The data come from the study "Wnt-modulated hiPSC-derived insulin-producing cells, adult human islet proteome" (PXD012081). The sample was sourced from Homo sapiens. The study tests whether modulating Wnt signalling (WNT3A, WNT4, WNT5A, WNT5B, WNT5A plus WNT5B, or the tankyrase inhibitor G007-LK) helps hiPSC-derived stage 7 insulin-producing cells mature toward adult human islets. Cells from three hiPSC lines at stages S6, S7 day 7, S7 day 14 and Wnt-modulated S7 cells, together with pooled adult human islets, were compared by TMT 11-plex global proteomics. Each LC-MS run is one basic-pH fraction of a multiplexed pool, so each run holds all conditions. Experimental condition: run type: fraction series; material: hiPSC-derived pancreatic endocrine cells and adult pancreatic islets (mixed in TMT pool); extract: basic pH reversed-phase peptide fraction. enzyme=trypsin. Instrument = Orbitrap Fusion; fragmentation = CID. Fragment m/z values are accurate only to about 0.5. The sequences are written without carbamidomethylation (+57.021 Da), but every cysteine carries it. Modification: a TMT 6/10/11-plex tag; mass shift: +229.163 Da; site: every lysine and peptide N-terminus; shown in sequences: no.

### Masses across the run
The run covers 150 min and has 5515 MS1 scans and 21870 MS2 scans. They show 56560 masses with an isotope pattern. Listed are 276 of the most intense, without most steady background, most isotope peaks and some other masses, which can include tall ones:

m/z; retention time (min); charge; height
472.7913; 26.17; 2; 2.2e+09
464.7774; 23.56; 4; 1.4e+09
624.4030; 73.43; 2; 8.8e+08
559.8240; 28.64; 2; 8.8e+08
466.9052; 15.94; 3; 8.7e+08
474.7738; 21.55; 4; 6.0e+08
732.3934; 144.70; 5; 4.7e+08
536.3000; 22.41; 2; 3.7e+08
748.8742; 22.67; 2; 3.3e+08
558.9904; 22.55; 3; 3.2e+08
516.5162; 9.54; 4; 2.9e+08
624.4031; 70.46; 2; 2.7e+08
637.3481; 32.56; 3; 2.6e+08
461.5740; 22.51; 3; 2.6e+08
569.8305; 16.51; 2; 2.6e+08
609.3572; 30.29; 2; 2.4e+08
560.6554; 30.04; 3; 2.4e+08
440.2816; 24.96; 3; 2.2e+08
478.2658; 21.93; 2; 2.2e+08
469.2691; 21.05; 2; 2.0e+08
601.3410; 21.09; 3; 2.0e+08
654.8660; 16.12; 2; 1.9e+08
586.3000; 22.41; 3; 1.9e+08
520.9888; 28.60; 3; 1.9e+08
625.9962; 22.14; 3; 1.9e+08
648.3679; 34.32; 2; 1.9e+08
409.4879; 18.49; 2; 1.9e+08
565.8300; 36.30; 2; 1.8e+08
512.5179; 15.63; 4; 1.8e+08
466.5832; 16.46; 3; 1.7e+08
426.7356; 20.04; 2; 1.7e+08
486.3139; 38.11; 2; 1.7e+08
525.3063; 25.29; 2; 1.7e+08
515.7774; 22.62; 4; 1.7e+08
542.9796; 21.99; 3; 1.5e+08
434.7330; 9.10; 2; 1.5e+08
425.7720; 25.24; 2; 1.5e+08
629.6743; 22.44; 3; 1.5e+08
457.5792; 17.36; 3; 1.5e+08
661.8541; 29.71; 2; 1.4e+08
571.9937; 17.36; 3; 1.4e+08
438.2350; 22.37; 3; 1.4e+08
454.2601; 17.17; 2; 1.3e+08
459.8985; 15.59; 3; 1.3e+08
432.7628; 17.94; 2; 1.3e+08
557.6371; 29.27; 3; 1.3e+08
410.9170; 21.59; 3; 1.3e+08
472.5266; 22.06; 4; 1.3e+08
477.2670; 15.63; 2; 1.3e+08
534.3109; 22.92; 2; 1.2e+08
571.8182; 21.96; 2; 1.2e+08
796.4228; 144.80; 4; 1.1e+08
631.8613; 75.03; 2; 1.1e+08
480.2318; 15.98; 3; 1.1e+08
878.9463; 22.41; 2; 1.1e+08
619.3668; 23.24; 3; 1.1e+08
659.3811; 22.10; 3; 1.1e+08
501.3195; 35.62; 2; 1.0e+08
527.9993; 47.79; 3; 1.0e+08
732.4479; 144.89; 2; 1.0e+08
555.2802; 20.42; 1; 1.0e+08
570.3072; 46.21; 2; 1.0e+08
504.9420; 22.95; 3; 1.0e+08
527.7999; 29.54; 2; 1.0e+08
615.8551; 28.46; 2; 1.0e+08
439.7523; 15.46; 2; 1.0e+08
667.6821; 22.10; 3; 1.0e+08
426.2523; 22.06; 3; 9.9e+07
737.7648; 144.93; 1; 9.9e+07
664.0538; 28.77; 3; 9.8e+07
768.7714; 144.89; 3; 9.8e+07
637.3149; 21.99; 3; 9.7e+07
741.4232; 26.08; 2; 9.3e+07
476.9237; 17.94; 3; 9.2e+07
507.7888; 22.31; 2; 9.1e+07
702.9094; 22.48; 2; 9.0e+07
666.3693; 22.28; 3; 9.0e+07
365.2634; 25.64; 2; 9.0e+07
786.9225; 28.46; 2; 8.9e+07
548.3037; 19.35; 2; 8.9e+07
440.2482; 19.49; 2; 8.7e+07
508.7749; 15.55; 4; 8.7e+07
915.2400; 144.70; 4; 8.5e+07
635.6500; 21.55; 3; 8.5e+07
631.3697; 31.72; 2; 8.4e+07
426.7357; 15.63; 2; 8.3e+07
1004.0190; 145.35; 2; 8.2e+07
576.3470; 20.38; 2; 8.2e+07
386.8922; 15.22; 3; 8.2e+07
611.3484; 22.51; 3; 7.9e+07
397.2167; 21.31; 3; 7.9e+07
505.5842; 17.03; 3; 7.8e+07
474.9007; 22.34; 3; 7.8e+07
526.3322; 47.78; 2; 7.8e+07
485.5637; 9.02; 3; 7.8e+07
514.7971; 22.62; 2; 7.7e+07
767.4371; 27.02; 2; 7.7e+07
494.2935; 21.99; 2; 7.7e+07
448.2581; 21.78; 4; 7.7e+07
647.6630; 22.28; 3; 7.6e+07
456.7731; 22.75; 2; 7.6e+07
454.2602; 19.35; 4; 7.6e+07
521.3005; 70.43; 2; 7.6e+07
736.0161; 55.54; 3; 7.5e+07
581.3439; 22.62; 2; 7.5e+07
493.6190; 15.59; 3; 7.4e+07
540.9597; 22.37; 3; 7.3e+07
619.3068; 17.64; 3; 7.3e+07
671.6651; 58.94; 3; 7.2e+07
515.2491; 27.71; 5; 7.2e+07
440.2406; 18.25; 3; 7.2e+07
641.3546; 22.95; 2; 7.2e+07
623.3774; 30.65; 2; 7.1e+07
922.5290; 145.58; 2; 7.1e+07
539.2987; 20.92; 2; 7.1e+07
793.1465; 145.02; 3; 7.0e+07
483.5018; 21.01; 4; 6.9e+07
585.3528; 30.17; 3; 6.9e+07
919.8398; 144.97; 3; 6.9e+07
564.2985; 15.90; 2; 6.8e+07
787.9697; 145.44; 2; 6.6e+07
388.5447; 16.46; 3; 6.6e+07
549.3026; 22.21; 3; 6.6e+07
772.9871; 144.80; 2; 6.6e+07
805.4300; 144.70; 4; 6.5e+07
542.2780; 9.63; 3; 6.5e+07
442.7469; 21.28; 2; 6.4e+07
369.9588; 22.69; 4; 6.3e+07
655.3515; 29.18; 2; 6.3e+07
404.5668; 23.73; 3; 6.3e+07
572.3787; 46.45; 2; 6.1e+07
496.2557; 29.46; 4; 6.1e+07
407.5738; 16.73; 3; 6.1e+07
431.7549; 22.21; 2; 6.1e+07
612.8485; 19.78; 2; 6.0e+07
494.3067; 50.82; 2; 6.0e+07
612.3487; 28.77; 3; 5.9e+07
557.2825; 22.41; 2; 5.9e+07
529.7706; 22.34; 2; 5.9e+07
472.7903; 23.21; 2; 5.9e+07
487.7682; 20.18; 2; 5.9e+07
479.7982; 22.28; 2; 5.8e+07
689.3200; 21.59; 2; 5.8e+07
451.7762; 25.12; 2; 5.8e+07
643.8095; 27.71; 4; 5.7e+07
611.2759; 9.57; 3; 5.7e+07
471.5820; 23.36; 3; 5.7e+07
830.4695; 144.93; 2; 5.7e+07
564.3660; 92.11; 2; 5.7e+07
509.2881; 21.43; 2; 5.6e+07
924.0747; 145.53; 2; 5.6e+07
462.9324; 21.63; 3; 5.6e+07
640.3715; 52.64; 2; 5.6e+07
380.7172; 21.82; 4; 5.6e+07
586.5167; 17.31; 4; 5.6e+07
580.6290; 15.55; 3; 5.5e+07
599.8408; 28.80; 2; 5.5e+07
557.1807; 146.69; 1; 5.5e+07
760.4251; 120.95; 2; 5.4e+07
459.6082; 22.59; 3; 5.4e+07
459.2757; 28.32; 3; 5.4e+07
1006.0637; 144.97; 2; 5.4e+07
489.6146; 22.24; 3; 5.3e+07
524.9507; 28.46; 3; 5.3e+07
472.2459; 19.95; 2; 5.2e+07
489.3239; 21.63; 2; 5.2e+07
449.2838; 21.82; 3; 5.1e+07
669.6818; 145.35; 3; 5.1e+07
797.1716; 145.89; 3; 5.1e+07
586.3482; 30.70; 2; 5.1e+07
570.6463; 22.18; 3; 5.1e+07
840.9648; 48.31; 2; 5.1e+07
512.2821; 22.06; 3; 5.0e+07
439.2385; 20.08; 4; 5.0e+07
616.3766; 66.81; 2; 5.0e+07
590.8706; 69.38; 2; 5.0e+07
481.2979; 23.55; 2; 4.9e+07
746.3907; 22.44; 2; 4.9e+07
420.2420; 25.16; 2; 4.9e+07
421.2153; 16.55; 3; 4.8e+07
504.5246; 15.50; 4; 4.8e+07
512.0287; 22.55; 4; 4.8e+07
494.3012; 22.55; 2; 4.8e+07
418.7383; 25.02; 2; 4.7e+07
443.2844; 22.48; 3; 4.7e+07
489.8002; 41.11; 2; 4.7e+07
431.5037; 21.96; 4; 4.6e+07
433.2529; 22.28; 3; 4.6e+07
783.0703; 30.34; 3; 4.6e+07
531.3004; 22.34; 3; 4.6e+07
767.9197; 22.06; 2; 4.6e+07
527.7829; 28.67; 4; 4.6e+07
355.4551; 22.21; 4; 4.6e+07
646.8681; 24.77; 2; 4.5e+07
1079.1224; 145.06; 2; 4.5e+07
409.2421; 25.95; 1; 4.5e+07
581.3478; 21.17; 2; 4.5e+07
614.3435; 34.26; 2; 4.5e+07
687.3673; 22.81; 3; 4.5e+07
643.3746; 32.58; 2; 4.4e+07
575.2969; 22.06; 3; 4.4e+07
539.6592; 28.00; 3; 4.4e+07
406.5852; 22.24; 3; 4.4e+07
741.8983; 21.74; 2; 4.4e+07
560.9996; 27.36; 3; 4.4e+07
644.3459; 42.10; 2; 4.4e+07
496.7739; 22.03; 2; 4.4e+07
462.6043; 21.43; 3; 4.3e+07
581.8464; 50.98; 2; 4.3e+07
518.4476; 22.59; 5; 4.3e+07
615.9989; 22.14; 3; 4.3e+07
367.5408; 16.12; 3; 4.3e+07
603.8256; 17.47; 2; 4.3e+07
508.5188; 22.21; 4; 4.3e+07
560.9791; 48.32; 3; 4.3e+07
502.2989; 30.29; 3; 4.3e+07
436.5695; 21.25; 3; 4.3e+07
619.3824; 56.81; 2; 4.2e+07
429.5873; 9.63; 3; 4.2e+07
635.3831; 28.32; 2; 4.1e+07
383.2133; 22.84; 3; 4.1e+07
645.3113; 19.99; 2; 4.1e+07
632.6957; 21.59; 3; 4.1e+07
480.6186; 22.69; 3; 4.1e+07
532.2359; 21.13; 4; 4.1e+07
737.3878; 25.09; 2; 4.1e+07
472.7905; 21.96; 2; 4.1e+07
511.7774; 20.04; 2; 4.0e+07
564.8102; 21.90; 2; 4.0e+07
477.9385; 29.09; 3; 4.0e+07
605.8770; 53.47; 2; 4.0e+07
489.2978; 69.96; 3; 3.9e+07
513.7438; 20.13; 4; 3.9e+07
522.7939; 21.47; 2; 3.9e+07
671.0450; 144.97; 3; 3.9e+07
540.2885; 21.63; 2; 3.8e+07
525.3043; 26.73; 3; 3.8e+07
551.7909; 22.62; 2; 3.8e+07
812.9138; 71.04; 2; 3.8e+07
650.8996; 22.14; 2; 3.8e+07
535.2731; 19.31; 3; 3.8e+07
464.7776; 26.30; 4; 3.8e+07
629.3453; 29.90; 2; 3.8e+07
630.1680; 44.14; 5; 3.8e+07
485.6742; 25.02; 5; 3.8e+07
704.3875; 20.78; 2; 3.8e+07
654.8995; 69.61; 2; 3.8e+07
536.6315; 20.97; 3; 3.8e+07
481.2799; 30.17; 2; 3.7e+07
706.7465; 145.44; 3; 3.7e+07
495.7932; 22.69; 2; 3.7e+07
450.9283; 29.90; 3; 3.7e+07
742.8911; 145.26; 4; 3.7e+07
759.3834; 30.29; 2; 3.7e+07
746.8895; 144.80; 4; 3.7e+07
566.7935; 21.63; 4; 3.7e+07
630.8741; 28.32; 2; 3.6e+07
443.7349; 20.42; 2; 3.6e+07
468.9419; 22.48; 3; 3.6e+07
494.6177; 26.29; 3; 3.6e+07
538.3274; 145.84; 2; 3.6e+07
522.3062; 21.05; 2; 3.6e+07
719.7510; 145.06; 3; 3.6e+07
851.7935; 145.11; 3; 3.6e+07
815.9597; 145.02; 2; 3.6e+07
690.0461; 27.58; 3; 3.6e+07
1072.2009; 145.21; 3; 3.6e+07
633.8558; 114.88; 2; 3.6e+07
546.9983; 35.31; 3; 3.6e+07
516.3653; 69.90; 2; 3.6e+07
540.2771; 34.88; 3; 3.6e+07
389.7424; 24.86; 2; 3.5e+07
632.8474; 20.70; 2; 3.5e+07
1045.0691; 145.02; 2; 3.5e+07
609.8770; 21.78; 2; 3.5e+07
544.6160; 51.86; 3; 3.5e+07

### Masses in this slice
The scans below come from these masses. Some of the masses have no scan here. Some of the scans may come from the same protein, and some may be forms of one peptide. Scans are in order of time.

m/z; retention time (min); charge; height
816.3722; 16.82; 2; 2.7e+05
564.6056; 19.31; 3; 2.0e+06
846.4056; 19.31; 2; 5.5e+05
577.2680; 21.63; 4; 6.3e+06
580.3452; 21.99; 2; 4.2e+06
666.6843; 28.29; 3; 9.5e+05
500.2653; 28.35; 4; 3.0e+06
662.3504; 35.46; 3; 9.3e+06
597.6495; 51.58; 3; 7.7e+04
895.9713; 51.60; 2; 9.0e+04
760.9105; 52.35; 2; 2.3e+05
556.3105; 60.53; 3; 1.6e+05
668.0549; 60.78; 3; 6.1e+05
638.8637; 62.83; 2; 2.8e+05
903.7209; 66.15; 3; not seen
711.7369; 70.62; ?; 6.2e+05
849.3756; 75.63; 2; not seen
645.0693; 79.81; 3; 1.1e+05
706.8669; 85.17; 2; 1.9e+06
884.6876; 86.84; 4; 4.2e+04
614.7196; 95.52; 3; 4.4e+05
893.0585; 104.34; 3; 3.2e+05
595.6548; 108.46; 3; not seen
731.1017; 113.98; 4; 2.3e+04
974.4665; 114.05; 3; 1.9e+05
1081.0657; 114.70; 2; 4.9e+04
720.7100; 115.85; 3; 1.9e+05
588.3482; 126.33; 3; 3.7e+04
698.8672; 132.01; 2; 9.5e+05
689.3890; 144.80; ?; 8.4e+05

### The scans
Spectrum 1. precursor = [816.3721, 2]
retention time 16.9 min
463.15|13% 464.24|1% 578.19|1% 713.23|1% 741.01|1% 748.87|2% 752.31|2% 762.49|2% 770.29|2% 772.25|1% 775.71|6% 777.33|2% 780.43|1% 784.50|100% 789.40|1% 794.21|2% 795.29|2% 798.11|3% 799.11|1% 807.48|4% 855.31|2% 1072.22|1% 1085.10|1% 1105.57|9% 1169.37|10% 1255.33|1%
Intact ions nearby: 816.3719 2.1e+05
Putative peptide: M(ox)GITEYNN(deam)QCR
Conf.: fair, 75%
Other candidates: none found
Matched peaks:
mz,ion
463.15,y3
464.24,y3 isotope
807.48,prec-H2O 2+
1169.37,b8

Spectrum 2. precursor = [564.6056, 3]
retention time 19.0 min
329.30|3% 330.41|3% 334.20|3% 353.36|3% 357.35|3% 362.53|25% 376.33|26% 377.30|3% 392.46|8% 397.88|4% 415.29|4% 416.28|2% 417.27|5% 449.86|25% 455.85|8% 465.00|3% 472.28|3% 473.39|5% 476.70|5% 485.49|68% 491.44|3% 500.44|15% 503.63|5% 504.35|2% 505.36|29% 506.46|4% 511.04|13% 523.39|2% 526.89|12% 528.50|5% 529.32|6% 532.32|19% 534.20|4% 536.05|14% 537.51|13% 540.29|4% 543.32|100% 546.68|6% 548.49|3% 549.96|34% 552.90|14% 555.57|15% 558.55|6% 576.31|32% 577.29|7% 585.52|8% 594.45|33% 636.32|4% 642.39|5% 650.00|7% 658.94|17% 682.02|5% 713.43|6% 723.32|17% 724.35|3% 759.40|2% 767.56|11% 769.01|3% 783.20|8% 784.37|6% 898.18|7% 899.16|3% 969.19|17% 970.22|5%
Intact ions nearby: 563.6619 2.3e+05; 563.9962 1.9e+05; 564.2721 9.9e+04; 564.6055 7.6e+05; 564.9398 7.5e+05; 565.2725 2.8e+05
Putative peptide: QDYM(ox)DAM(ox)AEK
Conf.: firm, 99%
Other candidates: none found
Matched peaks:
mz,ion
376.33,y1
377.30,y1 isotope
449.86,b5 2+
485.49,b6 2+
505.36,y2
506.46,y2 isotope
549.96,b7-H2O 2+
576.31,y3
577.29,y3 isotope
594.45,b8 2+
636.32,b3
658.94,b9 2+ or y9-H2O 2+
723.32,y4
724.35,y4 isotope
783.20,b4
898.18,b5
899.16,b5 isotope
969.19,b6
970.22,b6 isotope

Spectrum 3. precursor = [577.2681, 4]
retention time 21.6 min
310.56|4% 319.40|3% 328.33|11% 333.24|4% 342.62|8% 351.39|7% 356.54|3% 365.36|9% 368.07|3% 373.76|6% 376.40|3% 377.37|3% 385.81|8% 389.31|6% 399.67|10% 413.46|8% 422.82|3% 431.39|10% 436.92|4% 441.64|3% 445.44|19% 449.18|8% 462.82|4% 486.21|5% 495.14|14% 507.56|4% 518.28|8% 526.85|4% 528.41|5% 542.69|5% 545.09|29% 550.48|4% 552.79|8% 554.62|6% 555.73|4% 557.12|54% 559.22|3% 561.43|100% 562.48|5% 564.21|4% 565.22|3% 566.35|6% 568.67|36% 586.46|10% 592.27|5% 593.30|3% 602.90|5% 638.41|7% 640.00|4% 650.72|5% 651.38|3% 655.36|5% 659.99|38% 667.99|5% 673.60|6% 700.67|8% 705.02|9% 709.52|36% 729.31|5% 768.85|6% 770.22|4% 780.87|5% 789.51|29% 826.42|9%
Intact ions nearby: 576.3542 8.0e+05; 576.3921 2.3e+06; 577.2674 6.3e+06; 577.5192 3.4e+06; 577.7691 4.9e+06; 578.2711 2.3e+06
Putative peptide: M(ox)TNHCVFSANEDHETIR
Conf.: firm, 99%
Other candidates: none found
Matched peaks:
mz,ion
328.33,y5 2+
365.36,b4 2+
389.31,y3
445.44,b5 2+
495.14,b6 2+
518.28,y4
568.67,b7 2+
586.46,y10 2+
592.27,b3
655.36,y5
659.99,y11 2+
709.52,y12 2+
729.31,b4
789.51,y13 2+
826.42,b12 2+

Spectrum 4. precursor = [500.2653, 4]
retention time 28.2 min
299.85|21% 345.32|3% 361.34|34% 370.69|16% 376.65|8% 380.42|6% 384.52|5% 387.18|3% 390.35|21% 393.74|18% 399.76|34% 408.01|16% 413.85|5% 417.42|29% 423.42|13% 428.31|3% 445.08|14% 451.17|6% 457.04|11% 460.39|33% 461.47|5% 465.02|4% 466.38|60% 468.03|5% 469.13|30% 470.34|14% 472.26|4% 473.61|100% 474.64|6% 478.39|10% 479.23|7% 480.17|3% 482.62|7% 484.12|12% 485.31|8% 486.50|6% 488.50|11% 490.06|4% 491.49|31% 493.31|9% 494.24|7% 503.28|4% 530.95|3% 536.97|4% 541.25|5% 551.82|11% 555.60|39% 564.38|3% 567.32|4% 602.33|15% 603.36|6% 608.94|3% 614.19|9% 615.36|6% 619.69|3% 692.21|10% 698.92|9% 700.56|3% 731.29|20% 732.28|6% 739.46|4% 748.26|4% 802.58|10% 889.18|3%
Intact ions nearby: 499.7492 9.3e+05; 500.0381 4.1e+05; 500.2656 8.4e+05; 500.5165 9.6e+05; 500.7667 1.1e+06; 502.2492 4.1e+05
Putative peptide: RPDSTWHSAEVIQSR
Conf.: firm, 99%
Other candidates: none found
Matched peaks:
mz,ion
299.85,b3 2+
370.69,b7 3+
390.35,y3
399.76,b8 3+
423.42,b9 3+
445.08,y8 2+
466.38,b10 3+ or b2-NH3
503.28,y4
555.60,b7 2+
602.33,y5
603.36,y5 isotope
698.92,b10 2+
731.29,y6
732.28,y6 isotope
802.58,y7

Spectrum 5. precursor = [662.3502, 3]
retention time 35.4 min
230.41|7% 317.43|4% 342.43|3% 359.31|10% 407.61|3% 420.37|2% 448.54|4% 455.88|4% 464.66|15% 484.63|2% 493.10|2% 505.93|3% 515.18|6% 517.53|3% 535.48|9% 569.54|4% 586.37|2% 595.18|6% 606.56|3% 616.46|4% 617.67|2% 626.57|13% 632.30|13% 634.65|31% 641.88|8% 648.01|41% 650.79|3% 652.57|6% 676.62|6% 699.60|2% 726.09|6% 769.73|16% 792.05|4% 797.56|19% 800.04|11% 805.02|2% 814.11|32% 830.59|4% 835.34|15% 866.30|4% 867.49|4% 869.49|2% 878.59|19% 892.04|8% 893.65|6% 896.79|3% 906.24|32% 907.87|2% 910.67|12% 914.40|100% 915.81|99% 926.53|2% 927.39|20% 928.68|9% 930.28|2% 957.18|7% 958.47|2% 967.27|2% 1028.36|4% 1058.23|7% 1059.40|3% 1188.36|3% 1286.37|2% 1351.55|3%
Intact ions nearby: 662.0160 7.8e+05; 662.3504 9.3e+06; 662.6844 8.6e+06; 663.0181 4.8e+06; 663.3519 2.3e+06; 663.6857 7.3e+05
Putative peptide: SMSVYCTPNKPSR
Conf.: firm, 99%
Other candidates: none found
Matched peaks:
mz,ion
317.43,b1
359.31,y3
420.37,a2
464.66,y6 2+
515.18,y7 2+
535.48,b3
595.18,y8 2+
616.46,b4-H2O
626.57,b9-H2O 2+
634.65,b4
676.62,y9 2+
726.09,y10 2+
769.73,y11 2+
797.56,b5
814.11,b10 2+
830.59,y5
835.34,y12 2+
906.24,b12 2+
910.67,y6-NH3
927.39,y6

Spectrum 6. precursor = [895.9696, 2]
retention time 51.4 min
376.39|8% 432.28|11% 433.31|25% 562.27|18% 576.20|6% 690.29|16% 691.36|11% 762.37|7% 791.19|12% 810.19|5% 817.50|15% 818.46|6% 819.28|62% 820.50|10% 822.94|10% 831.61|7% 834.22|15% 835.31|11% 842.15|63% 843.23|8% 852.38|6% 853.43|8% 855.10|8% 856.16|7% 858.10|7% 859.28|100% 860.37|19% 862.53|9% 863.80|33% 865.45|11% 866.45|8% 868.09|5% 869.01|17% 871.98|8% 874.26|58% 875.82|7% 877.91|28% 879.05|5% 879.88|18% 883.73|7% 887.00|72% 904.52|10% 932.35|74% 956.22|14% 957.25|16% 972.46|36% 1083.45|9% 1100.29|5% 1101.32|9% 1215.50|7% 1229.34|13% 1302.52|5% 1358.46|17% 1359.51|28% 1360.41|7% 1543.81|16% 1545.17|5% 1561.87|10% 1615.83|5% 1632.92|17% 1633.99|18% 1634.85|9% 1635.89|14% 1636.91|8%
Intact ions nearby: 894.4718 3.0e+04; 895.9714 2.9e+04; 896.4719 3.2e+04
Putative peptide: W(ox)GSNELPAEEGK
Conf.: good, 90%
Other candidates: none found
Matched peaks:
mz,ion
432.28,b1
433.31,y2
562.27,y3
576.20,b3
690.29,b4
762.37,y5
819.28,b5
859.28,y6
860.37,y6 isotope
887.00,prec-H2O 2+
932.35,b6
972.46,y7
1083.45,b8-NH3 or y8-H2O
1215.50,y9
1302.52,y10
1358.46,b10
1359.51,y11
1360.41,y11 isotope

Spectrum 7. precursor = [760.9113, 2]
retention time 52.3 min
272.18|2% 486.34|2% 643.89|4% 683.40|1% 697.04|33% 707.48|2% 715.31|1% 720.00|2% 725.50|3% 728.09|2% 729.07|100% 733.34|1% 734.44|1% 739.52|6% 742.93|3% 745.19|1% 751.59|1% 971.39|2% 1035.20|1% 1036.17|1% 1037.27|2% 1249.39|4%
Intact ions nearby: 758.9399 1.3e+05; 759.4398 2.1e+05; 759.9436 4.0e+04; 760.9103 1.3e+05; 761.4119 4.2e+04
Putative peptide: M(ox)M(ox)QGGVGIPTIR
Conf.: tentative, 60%
Other candidates: none found
Matched peaks:
mz,ion
486.34,y4

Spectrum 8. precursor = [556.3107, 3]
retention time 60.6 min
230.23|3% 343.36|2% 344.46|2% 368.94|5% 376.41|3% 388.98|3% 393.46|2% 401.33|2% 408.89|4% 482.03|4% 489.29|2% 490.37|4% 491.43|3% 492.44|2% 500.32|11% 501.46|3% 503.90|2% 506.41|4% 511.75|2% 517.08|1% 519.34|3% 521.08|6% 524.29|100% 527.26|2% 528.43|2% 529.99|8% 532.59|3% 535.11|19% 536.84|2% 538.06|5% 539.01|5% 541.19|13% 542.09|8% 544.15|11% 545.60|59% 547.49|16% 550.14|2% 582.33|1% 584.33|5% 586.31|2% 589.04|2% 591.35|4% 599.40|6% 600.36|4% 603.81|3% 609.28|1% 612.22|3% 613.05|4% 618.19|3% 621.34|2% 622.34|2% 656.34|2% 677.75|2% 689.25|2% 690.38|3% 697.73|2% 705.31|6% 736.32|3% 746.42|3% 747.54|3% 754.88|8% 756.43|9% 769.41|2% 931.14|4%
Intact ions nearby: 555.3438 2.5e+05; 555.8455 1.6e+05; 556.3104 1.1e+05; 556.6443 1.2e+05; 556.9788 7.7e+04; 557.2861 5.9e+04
Putative peptide: CEVSPEHVVLLR
Conf.: firm, 99%
Other candidates: none found
Matched peaks:
mz,ion
368.94,y6 2+
500.32,y4
501.46,y4 isotope
519.34,b2
535.11,b7 2+
584.33,b8 2+
599.40,y5
618.19,b3
690.38,b10 2+
705.31,b4
736.32,y6

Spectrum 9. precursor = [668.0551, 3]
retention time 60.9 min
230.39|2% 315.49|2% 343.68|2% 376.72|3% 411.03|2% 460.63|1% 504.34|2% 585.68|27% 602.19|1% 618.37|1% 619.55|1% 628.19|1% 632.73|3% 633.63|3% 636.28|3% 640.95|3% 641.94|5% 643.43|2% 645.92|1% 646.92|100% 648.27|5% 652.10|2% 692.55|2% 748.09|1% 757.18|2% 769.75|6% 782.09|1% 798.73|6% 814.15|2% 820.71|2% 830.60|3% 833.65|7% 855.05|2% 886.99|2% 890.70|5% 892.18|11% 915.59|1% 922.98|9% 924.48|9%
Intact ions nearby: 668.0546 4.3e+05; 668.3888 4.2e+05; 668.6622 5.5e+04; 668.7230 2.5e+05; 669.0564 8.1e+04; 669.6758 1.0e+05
Putative peptide: IM(ox)EVDYSVSKK
Conf.: firm, 99%
Other candidates: none found
Matched peaks:
mz,ion
376.72,y1
585.68,y6 2+
692.55,y8 2+
820.71,y3
830.60,y10 2+
833.65,b5

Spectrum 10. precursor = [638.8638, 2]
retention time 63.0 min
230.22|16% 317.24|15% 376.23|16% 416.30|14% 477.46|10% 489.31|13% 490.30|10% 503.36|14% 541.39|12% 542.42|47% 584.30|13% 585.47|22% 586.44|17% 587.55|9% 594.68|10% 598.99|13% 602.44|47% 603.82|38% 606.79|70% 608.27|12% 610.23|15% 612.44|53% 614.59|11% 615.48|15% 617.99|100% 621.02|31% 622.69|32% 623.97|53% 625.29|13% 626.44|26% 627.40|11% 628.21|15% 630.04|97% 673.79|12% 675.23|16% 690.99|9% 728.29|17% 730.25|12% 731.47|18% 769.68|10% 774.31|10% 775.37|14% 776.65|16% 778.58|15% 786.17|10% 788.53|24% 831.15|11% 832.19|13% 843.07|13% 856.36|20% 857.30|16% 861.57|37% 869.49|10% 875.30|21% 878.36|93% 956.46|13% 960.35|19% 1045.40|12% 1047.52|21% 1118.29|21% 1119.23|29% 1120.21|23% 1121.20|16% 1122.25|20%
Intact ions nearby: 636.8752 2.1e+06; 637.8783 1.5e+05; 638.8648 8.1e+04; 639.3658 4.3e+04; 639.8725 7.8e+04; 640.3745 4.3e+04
Putative peptide: SVSVWSVAGR
Conf.: firm, 99%
Other candidates: none found
Matched peaks:
mz,ion
317.24,b1
416.30,b2
489.31,y5
503.36,b3
584.30,b4-H2O
602.44,b4
630.04,prec-H2O 2+
675.23,y6
774.31,y7
788.53,b5
861.57,y8

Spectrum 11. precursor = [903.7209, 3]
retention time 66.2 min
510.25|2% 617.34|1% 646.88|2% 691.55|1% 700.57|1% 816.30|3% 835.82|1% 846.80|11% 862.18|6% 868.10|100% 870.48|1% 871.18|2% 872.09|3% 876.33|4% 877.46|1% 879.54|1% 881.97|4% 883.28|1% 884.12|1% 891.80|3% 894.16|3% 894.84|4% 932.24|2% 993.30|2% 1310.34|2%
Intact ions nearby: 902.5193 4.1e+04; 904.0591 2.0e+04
Putative peptide: NSADGLNM(ox)FDGTDSCYFHSGP(ox)R
Conf.: speculative, 25%
Other candidates: NSADGLNM(ox)FDGTDSCYFH(ox)SGPR (speculative, 10%)
Too few site-determining ions to place the modification firmly.
Matched peaks (top candidate): none

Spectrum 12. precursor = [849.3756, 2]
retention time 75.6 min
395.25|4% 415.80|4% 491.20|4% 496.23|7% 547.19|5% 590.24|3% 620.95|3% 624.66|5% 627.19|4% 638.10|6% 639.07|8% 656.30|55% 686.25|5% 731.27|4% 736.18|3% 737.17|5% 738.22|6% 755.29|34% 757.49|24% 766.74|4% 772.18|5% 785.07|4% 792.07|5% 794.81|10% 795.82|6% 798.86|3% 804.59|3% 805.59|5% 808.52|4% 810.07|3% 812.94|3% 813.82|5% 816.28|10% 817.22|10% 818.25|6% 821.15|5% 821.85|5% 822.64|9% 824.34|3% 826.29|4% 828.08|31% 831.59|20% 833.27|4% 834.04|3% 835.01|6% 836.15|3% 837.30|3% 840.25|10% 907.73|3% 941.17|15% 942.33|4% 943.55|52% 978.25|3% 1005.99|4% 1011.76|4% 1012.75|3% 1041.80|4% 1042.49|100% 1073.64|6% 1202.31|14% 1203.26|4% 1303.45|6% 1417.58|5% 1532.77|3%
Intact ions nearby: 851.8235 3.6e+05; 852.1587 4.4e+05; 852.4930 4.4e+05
Putative peptide: NINDAWVCTNDM(ox)
Conf.: firm, 99%
Other candidates: none found
Matched peaks:
mz,ion
395.25,y3
496.23,y4
656.30,y5
686.25,b4
738.22,y6-NH3
755.29,y6
757.49,b5
840.25,prec-H2O 2+
941.17,y7
942.33,y7 isotope
943.55,b6
1042.49,b7
1202.31,b8
1203.26,b8 isotope
1417.58,b10
1532.77,b11

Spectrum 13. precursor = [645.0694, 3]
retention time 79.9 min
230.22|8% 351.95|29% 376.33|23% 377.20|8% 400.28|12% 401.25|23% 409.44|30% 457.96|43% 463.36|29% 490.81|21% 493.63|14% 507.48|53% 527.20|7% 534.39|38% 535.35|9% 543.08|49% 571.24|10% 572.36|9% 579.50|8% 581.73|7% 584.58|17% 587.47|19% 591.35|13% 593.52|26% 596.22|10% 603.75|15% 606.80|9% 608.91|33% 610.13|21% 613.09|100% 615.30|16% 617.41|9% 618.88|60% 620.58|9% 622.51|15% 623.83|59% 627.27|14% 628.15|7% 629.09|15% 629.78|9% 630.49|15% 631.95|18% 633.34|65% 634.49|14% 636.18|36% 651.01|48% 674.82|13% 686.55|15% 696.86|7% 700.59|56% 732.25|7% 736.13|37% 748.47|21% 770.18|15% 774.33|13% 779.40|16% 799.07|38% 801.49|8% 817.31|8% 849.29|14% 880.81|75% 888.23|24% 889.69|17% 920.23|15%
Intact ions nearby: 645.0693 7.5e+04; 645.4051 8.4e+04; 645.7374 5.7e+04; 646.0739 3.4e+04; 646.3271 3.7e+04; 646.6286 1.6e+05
Putative peptide: KDVLVATDVASK
Conf.: firm, 99%
Other candidates: none found
Matched peaks:
mz,ion
351.95,b2 2+
376.33,y1
377.20,y1 isotope
457.96,b4 2+
463.36,y2
507.48,b5 2+
534.39,y3
535.35,y3 isotope
543.08,b6 2+
584.58,b7-H2O 2+
587.47,b1
593.52,b7 2+
633.34,y4
634.49,y4 isotope
651.01,b8 2+
700.59,b9 2+
736.13,b10 2+
748.47,y5
779.40,b11 2+
801.49,b3

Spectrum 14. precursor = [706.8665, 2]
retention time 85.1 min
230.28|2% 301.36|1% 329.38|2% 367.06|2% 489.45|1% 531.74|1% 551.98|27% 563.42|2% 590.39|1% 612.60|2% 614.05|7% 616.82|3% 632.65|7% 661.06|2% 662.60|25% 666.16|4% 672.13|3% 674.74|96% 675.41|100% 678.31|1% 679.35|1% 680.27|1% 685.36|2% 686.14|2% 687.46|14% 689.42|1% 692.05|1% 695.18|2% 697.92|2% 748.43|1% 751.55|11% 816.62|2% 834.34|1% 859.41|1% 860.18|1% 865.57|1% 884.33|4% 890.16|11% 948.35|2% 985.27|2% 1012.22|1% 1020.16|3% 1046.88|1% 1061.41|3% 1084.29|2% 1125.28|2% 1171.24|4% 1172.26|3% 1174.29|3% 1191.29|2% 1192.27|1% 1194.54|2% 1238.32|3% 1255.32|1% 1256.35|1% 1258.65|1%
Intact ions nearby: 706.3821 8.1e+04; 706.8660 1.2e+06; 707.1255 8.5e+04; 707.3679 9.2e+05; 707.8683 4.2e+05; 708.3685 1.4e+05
Putative peptide: VCM(ox)DFNIIR
Conf.: good, 90%
Other candidates: none found
Matched peaks:
mz,ion
329.38,b1
662.60,y5
697.92,prec-H2O 2+
751.55,b4

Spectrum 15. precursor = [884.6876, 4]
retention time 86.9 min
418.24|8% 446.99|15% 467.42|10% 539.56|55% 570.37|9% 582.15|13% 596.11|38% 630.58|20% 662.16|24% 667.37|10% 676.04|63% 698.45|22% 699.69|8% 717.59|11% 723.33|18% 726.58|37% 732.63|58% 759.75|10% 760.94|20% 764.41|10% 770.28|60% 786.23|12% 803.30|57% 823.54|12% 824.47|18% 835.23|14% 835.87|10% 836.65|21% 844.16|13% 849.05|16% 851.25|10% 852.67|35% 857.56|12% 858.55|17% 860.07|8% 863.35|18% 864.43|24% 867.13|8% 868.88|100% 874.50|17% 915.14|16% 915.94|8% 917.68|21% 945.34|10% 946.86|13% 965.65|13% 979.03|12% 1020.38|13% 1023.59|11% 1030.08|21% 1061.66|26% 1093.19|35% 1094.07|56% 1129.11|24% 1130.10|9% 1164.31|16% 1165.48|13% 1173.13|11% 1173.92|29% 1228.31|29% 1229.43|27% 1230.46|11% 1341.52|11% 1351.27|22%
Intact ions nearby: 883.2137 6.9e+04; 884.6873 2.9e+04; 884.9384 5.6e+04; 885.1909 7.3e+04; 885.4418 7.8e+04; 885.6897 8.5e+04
Putative peptide: QIVQHGGQLCPAQGPGVTHIVVDEGM(ox)DYER
Conf.: firm, 99%
Other candidates: none found
Matched peaks:
mz,ion
418.24,b5 2+
539.56,b8 2+
570.37,b3
582.15,y4
596.11,b9 2+
676.04,b10 2+
732.63,b19 3+
759.75,b12 2+
770.28,b20 3+
786.23,y6
803.30,b21 3+
835.23,b5
852.67,b14 2+
868.88,y15 2+
915.14,y7
945.34,y17 2+
946.86,y26 3+
979.03,b17 2+
1030.08,y8
1093.19,y20 2+
1129.11,y9
1130.10,y9 isotope
1228.31,y10
1229.43,y10 isotope
1341.52,y11
1351.27,y25 2+

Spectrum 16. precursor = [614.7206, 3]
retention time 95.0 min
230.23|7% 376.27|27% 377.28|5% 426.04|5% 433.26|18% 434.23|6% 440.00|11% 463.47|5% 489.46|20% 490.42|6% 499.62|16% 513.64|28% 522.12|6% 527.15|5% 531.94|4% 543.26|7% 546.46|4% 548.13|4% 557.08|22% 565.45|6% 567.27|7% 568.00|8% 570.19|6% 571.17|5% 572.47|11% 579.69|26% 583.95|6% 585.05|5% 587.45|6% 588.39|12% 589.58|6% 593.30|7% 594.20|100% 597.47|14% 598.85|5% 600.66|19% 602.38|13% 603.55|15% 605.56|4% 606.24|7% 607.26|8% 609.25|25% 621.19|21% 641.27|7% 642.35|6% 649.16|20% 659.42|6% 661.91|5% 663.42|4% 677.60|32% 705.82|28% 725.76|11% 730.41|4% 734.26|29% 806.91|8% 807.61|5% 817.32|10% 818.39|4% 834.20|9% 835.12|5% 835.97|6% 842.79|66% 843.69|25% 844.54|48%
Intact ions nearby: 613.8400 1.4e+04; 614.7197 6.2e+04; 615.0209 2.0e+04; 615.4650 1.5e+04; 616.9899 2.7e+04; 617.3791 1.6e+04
Putative peptide: YKQFSQILK
Conf.: firm, 99%
Other candidates: none found
Matched peaks:
mz,ion
376.27,y1
377.28,y1 isotope
440.00,b3 2+
489.46,y2
490.42,y2 isotope
513.64,b4 2+
557.08,b5 2+
602.38,y3
621.19,b6 2+
677.60,b7 2+
725.76,y8 2+
730.41,y4
734.26,b8 2+

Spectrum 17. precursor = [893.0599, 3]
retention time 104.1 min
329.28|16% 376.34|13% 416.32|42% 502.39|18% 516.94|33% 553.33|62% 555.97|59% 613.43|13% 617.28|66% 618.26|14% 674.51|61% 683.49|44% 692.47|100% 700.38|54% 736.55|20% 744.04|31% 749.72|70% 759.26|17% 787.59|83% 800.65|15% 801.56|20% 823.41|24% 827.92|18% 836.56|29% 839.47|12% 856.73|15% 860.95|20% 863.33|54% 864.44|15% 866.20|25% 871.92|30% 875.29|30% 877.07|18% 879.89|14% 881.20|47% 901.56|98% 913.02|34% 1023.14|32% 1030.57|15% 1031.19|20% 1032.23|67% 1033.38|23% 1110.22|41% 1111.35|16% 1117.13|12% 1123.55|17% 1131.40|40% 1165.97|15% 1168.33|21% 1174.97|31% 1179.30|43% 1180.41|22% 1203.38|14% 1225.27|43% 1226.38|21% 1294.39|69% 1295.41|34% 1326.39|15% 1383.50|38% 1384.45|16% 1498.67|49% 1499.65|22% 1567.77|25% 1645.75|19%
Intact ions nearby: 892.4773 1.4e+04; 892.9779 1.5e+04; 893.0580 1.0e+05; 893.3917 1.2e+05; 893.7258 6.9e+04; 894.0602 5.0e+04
Putative peptide: NSADGLNMFDGTDSCYFHSGPR
Conf.: firm, 99%
Other candidates: none found
Matched peaks:
mz,ion
329.28,y3
416.32,y4
502.39,b3
553.33,y5
555.97,y9 2+
613.43,y10 2+
617.28,b4
618.26,b4 isotope
674.51,b5
692.47,y12 2+
700.38,y6
749.72,y13 2+ or y20 3+
787.59,b6
823.41,y14 2+
827.92,b14 2+
863.33,y7
864.44,y7 isotope
879.89,y15-H2O 2+
901.56,b7
1023.14,y8
1031.19,y18 2+
1032.23,b8
1033.38,b8 isotope
1110.22,y9
1111.35,y9 isotope
1131.40,b18 2+
1165.97,b19-H2O 2+
1174.97,b19 2+
1179.30,b9
1180.41,b9 isotope
1203.38,b20 2+
1225.27,y10
1226.38,y10 isotope
1294.39,b10
1295.41,b10 isotope
1326.39,y11
1383.50,y12
1384.45,y12 isotope
1498.67,y13
1499.65,y13 isotope
1567.77,b13
1645.75,y14

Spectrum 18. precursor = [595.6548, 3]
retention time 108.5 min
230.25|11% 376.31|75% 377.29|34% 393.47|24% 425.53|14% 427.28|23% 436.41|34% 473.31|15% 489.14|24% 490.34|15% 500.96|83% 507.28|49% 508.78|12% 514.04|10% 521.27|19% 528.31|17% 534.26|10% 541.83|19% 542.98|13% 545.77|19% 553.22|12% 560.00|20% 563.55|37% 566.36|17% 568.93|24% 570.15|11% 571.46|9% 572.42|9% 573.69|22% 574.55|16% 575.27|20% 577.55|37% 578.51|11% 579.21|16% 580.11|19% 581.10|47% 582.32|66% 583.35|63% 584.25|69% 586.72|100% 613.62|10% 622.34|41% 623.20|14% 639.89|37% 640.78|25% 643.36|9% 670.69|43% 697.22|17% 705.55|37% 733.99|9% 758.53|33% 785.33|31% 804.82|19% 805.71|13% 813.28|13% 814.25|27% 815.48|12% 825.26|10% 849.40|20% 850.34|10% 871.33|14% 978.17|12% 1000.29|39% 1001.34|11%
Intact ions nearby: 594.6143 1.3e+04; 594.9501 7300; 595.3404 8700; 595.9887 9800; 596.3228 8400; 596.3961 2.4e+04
Putative peptide: QLASELEYDMK
Conf.: firm, 99%
Other candidates: none found
Matched peaks:
mz,ion
376.31,y1
436.41,b6 2+
500.96,b7 2+
507.28,y2
579.21,y7 2+
582.32,b8 2+
622.34,y3
623.20,y3 isotope
639.89,b9 2+
705.55,b10 2+
758.53,b5
785.33,y4
871.33,b6

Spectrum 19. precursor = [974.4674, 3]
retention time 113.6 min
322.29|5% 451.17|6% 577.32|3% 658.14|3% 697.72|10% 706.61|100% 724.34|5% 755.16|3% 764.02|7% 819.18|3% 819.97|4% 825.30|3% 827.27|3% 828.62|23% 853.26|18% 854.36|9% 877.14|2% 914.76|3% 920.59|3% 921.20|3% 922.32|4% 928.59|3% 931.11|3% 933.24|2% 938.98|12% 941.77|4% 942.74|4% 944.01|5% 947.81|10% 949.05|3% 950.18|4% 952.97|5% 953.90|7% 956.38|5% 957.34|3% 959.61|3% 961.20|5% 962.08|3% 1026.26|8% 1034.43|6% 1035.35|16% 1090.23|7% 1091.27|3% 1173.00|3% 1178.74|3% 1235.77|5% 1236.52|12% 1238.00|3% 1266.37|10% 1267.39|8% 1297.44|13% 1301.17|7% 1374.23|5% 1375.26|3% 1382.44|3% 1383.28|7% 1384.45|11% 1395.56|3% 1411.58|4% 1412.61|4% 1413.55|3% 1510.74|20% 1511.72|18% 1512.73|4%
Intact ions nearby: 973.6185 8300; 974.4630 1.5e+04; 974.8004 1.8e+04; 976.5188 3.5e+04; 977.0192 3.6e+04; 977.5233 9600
Putative peptide: VTFFEPGSGDEN(deam)GTSNKEDEFR
Conf.: good, 95%
Other candidates: none found
Matched peaks:
mz,ion
451.17,y3
577.32,b3
706.61,y10 2+
724.34,b4
764.02,y11 2+
828.62,y12 2+
853.26,b5
854.36,b5 isotope
1034.43,y6-H2O
1035.35,y17 2+ or y6-NH3
1173.00,y19 2+
1178.74,b18 2+
1236.52,y8-NH3 or b19 2+
1266.37,b10
1267.39,b10 isotope
1297.44,y21 2+
1374.23,b21 2+
1395.56,b11
1411.58,y10
1412.61,y10 isotope
1510.74,b12
1511.72,b12 isotope

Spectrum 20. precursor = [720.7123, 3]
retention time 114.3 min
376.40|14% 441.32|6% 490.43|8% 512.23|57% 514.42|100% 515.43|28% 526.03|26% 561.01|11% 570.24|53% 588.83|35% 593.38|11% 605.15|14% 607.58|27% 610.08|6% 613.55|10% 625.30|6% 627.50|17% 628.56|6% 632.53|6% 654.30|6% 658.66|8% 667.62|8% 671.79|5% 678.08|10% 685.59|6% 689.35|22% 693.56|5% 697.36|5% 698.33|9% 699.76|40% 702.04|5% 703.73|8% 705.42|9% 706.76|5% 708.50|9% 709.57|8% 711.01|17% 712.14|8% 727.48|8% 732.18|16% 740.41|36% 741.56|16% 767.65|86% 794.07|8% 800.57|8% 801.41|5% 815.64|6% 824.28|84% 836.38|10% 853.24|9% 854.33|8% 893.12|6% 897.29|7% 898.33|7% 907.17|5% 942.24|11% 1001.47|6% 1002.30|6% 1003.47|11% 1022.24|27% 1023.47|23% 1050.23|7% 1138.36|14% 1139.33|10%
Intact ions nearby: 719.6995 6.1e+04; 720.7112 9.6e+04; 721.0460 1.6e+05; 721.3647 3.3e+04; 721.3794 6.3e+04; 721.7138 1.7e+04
Putative peptide: TYVM(ox)PNAPVDEAIPLER
Conf.: firm, 99%
Other candidates: none found
Matched peaks:
mz,ion
514.42,y4
515.43,y4 isotope
570.24,y10 2+
593.38,b3
605.15,y11 2+
610.08,b9 2+
627.50,y5
628.56,y5 isotope
667.62,b10 2+
698.33,y6
711.01,y13 2+
732.18,b11 2+
740.41,b4
741.56,b4 isotope
767.65,b12 2+
824.28,b13 2+

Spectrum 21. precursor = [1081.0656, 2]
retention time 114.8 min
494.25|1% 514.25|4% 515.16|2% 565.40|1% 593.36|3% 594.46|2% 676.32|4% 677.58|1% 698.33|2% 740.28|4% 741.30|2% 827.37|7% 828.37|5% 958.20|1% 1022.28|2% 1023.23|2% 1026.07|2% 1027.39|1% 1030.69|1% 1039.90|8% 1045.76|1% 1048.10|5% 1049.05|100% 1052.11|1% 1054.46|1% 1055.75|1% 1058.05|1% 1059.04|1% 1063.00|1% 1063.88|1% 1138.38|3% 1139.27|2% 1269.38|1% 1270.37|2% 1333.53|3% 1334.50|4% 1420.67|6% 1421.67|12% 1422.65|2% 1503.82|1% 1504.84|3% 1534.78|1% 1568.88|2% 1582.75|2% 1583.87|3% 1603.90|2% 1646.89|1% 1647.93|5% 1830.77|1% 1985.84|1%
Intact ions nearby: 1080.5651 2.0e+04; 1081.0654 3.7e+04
Putative peptide: TYVM(ox)PNAPVDEAIPLER at M+1
Conf.: good, 85%
Other candidates: none found
Matched peaks:
mz,ion
494.25,b2
514.25,y4
593.36,b3
698.33,y6
740.28,b4
741.30,b4 isotope
827.37,y7
1138.38,y10
1139.27,y10 isotope
1333.53,b10
1420.67,y13

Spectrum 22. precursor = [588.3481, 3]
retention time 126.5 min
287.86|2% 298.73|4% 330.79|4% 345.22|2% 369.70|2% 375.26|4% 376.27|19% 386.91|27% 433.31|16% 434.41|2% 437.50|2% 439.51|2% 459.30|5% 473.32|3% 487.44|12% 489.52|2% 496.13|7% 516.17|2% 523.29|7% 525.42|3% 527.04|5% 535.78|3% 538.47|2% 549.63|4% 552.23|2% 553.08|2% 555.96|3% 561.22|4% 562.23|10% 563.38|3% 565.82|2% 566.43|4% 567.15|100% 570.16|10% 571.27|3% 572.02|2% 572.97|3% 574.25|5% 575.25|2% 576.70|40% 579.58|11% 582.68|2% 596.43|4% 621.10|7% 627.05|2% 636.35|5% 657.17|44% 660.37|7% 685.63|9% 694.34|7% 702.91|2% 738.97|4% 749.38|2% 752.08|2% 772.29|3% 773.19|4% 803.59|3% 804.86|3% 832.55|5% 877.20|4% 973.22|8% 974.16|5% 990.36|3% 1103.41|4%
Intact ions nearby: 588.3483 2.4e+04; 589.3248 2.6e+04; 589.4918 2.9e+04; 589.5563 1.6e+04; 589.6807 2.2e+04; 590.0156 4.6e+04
Putative peptide: YGSVIQLLHM(ox)K
Conf.: firm, 99%
Other candidates: none found
Matched peaks:
mz,ion
375.26,b5 2+
376.27,y1
523.29,y2
621.10,b9 2+
636.35,b4
657.17,y9 2+
660.37,y3
685.63,b10-H2O 2+ or y10 2+
694.34,b10 2+
749.38,b5

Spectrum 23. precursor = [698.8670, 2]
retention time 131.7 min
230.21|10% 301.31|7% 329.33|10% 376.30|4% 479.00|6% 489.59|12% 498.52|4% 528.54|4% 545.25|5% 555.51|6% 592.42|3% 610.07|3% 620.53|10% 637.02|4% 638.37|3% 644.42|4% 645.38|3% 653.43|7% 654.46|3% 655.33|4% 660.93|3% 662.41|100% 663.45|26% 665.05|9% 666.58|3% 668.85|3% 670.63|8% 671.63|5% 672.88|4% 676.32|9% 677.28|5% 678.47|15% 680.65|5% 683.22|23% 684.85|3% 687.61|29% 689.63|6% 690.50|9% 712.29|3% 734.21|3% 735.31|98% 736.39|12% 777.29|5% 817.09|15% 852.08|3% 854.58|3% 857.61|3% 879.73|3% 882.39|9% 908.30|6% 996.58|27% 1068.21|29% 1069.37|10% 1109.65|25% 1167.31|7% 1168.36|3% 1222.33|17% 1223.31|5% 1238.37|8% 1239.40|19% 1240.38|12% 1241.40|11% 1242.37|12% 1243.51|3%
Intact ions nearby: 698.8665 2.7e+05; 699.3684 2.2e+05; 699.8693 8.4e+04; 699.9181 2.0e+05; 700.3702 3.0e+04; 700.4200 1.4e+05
Compared with scan 14, this peptide measures about 16.00 Da lighter. Shared peaks include that scan's b1 and y5. Shifted by that mass: scan 14's b4 to 735.31.
Putative peptide: VCMDFNIIR
Conf.: firm, 99%
Other candidates: none found
Matched peaks:
mz,ion
301.31,a1
329.33,b1
592.42,a3
620.53,b3
644.42,y5-H2O
662.41,y5
663.45,y5 isotope
735.31,b4
736.39,b4 isotope
882.39,b5
996.58,b6
1109.65,b7

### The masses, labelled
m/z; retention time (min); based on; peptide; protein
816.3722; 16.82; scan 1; M(ox)GITEYNN(deam)QCR (uncertain); IARS1, if the peptide is right
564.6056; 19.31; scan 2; QDYM(ox)DAM(ox)AEK; PRKRIP1
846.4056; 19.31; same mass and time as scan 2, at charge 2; QDYM(ox)DAM(ox)AEK; PRKRIP1
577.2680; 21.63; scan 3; M(ox)TNHCVFSANEDHETIR; BZW2
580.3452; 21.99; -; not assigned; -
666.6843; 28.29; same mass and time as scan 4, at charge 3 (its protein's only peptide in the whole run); RPDSTWHSAEVIQSR; KAT8 (rests on one peptide)
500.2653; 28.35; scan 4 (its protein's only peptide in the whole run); RPDSTWHSAEVIQSR; KAT8 (rests on one peptide)
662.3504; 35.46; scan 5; SMSVYCTPNKPSR; ATP2A2
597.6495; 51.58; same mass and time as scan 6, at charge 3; W(ox)GSNELPAEEGK; ATP2A2
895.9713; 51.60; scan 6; W(ox)GSNELPAEEGK; ATP2A2
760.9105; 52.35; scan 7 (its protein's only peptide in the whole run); M(ox)M(ox)QGGVGIPTIR (uncertain); CSNK1D, if the peptide is right (rests on one peptide)
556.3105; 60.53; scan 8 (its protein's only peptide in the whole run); CEVSPEHVVLLR; COBL (rests on one peptide)
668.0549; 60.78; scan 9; IM(ox)EVDYSVSKK; IGF2BP2
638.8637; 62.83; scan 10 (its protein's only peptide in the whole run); SVSVWSVAGR; QTRT2 (rests on one peptide)
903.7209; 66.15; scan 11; NSADGLNM(ox)FDGTDSCYFHSGP(ox)R (only a guess); GBE1, if the peptide is right
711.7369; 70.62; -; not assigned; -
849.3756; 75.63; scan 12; NINDAWVCTNDM(ox); NUTF2
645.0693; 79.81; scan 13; KDVLVATDVASK; DDX41
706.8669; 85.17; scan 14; VCM(ox)DFNIIR; IARS1
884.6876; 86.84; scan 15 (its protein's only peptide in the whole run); QIVQHGGQLCPAQGPGVTHIVVDEGM(ox)DYER; POLL (rests on one peptide)
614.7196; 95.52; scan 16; YKQFSQILK; GBE1
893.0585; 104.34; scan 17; NSADGLNMFDGTDSCYFHSGPR; GBE1
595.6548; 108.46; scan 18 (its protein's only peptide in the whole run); QLASELEYDMK; NCAPD3 (rests on one peptide)
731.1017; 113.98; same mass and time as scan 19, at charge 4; VTFFEPGSGDEN(deam)GTSNKEDEFR; STAU1
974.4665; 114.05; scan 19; VTFFEPGSGDEN(deam)GTSNKEDEFR; STAU1
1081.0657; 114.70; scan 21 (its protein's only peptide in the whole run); TYVM(ox)PNAPVDEAIPLER at M+1; ENDOG (rests on one peptide)
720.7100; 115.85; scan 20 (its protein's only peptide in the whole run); TYVM(ox)PNAPVDEAIPLER; ENDOG (rests on one peptide)
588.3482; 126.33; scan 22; YGSVIQLLHM(ox)K; ITPR3
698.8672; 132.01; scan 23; VCMDFNIIR; IARS1
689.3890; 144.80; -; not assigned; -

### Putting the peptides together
- Scans 5 and 6: 2 peptides of Sarcoplasmic/endoplasmic reticulum calcium ATPase 2 (ATP2A2, P16615). These scans cover residues 36-47 and 493-505 of its 1042 residues.
- Scans 16 and 17: 2 peptides of 1,4-alpha-glucan-branching enzyme (GBE1, Q04446). These scans cover residues 49-57 and 295-316 of its 702 residues. Scan 11 may belong here too.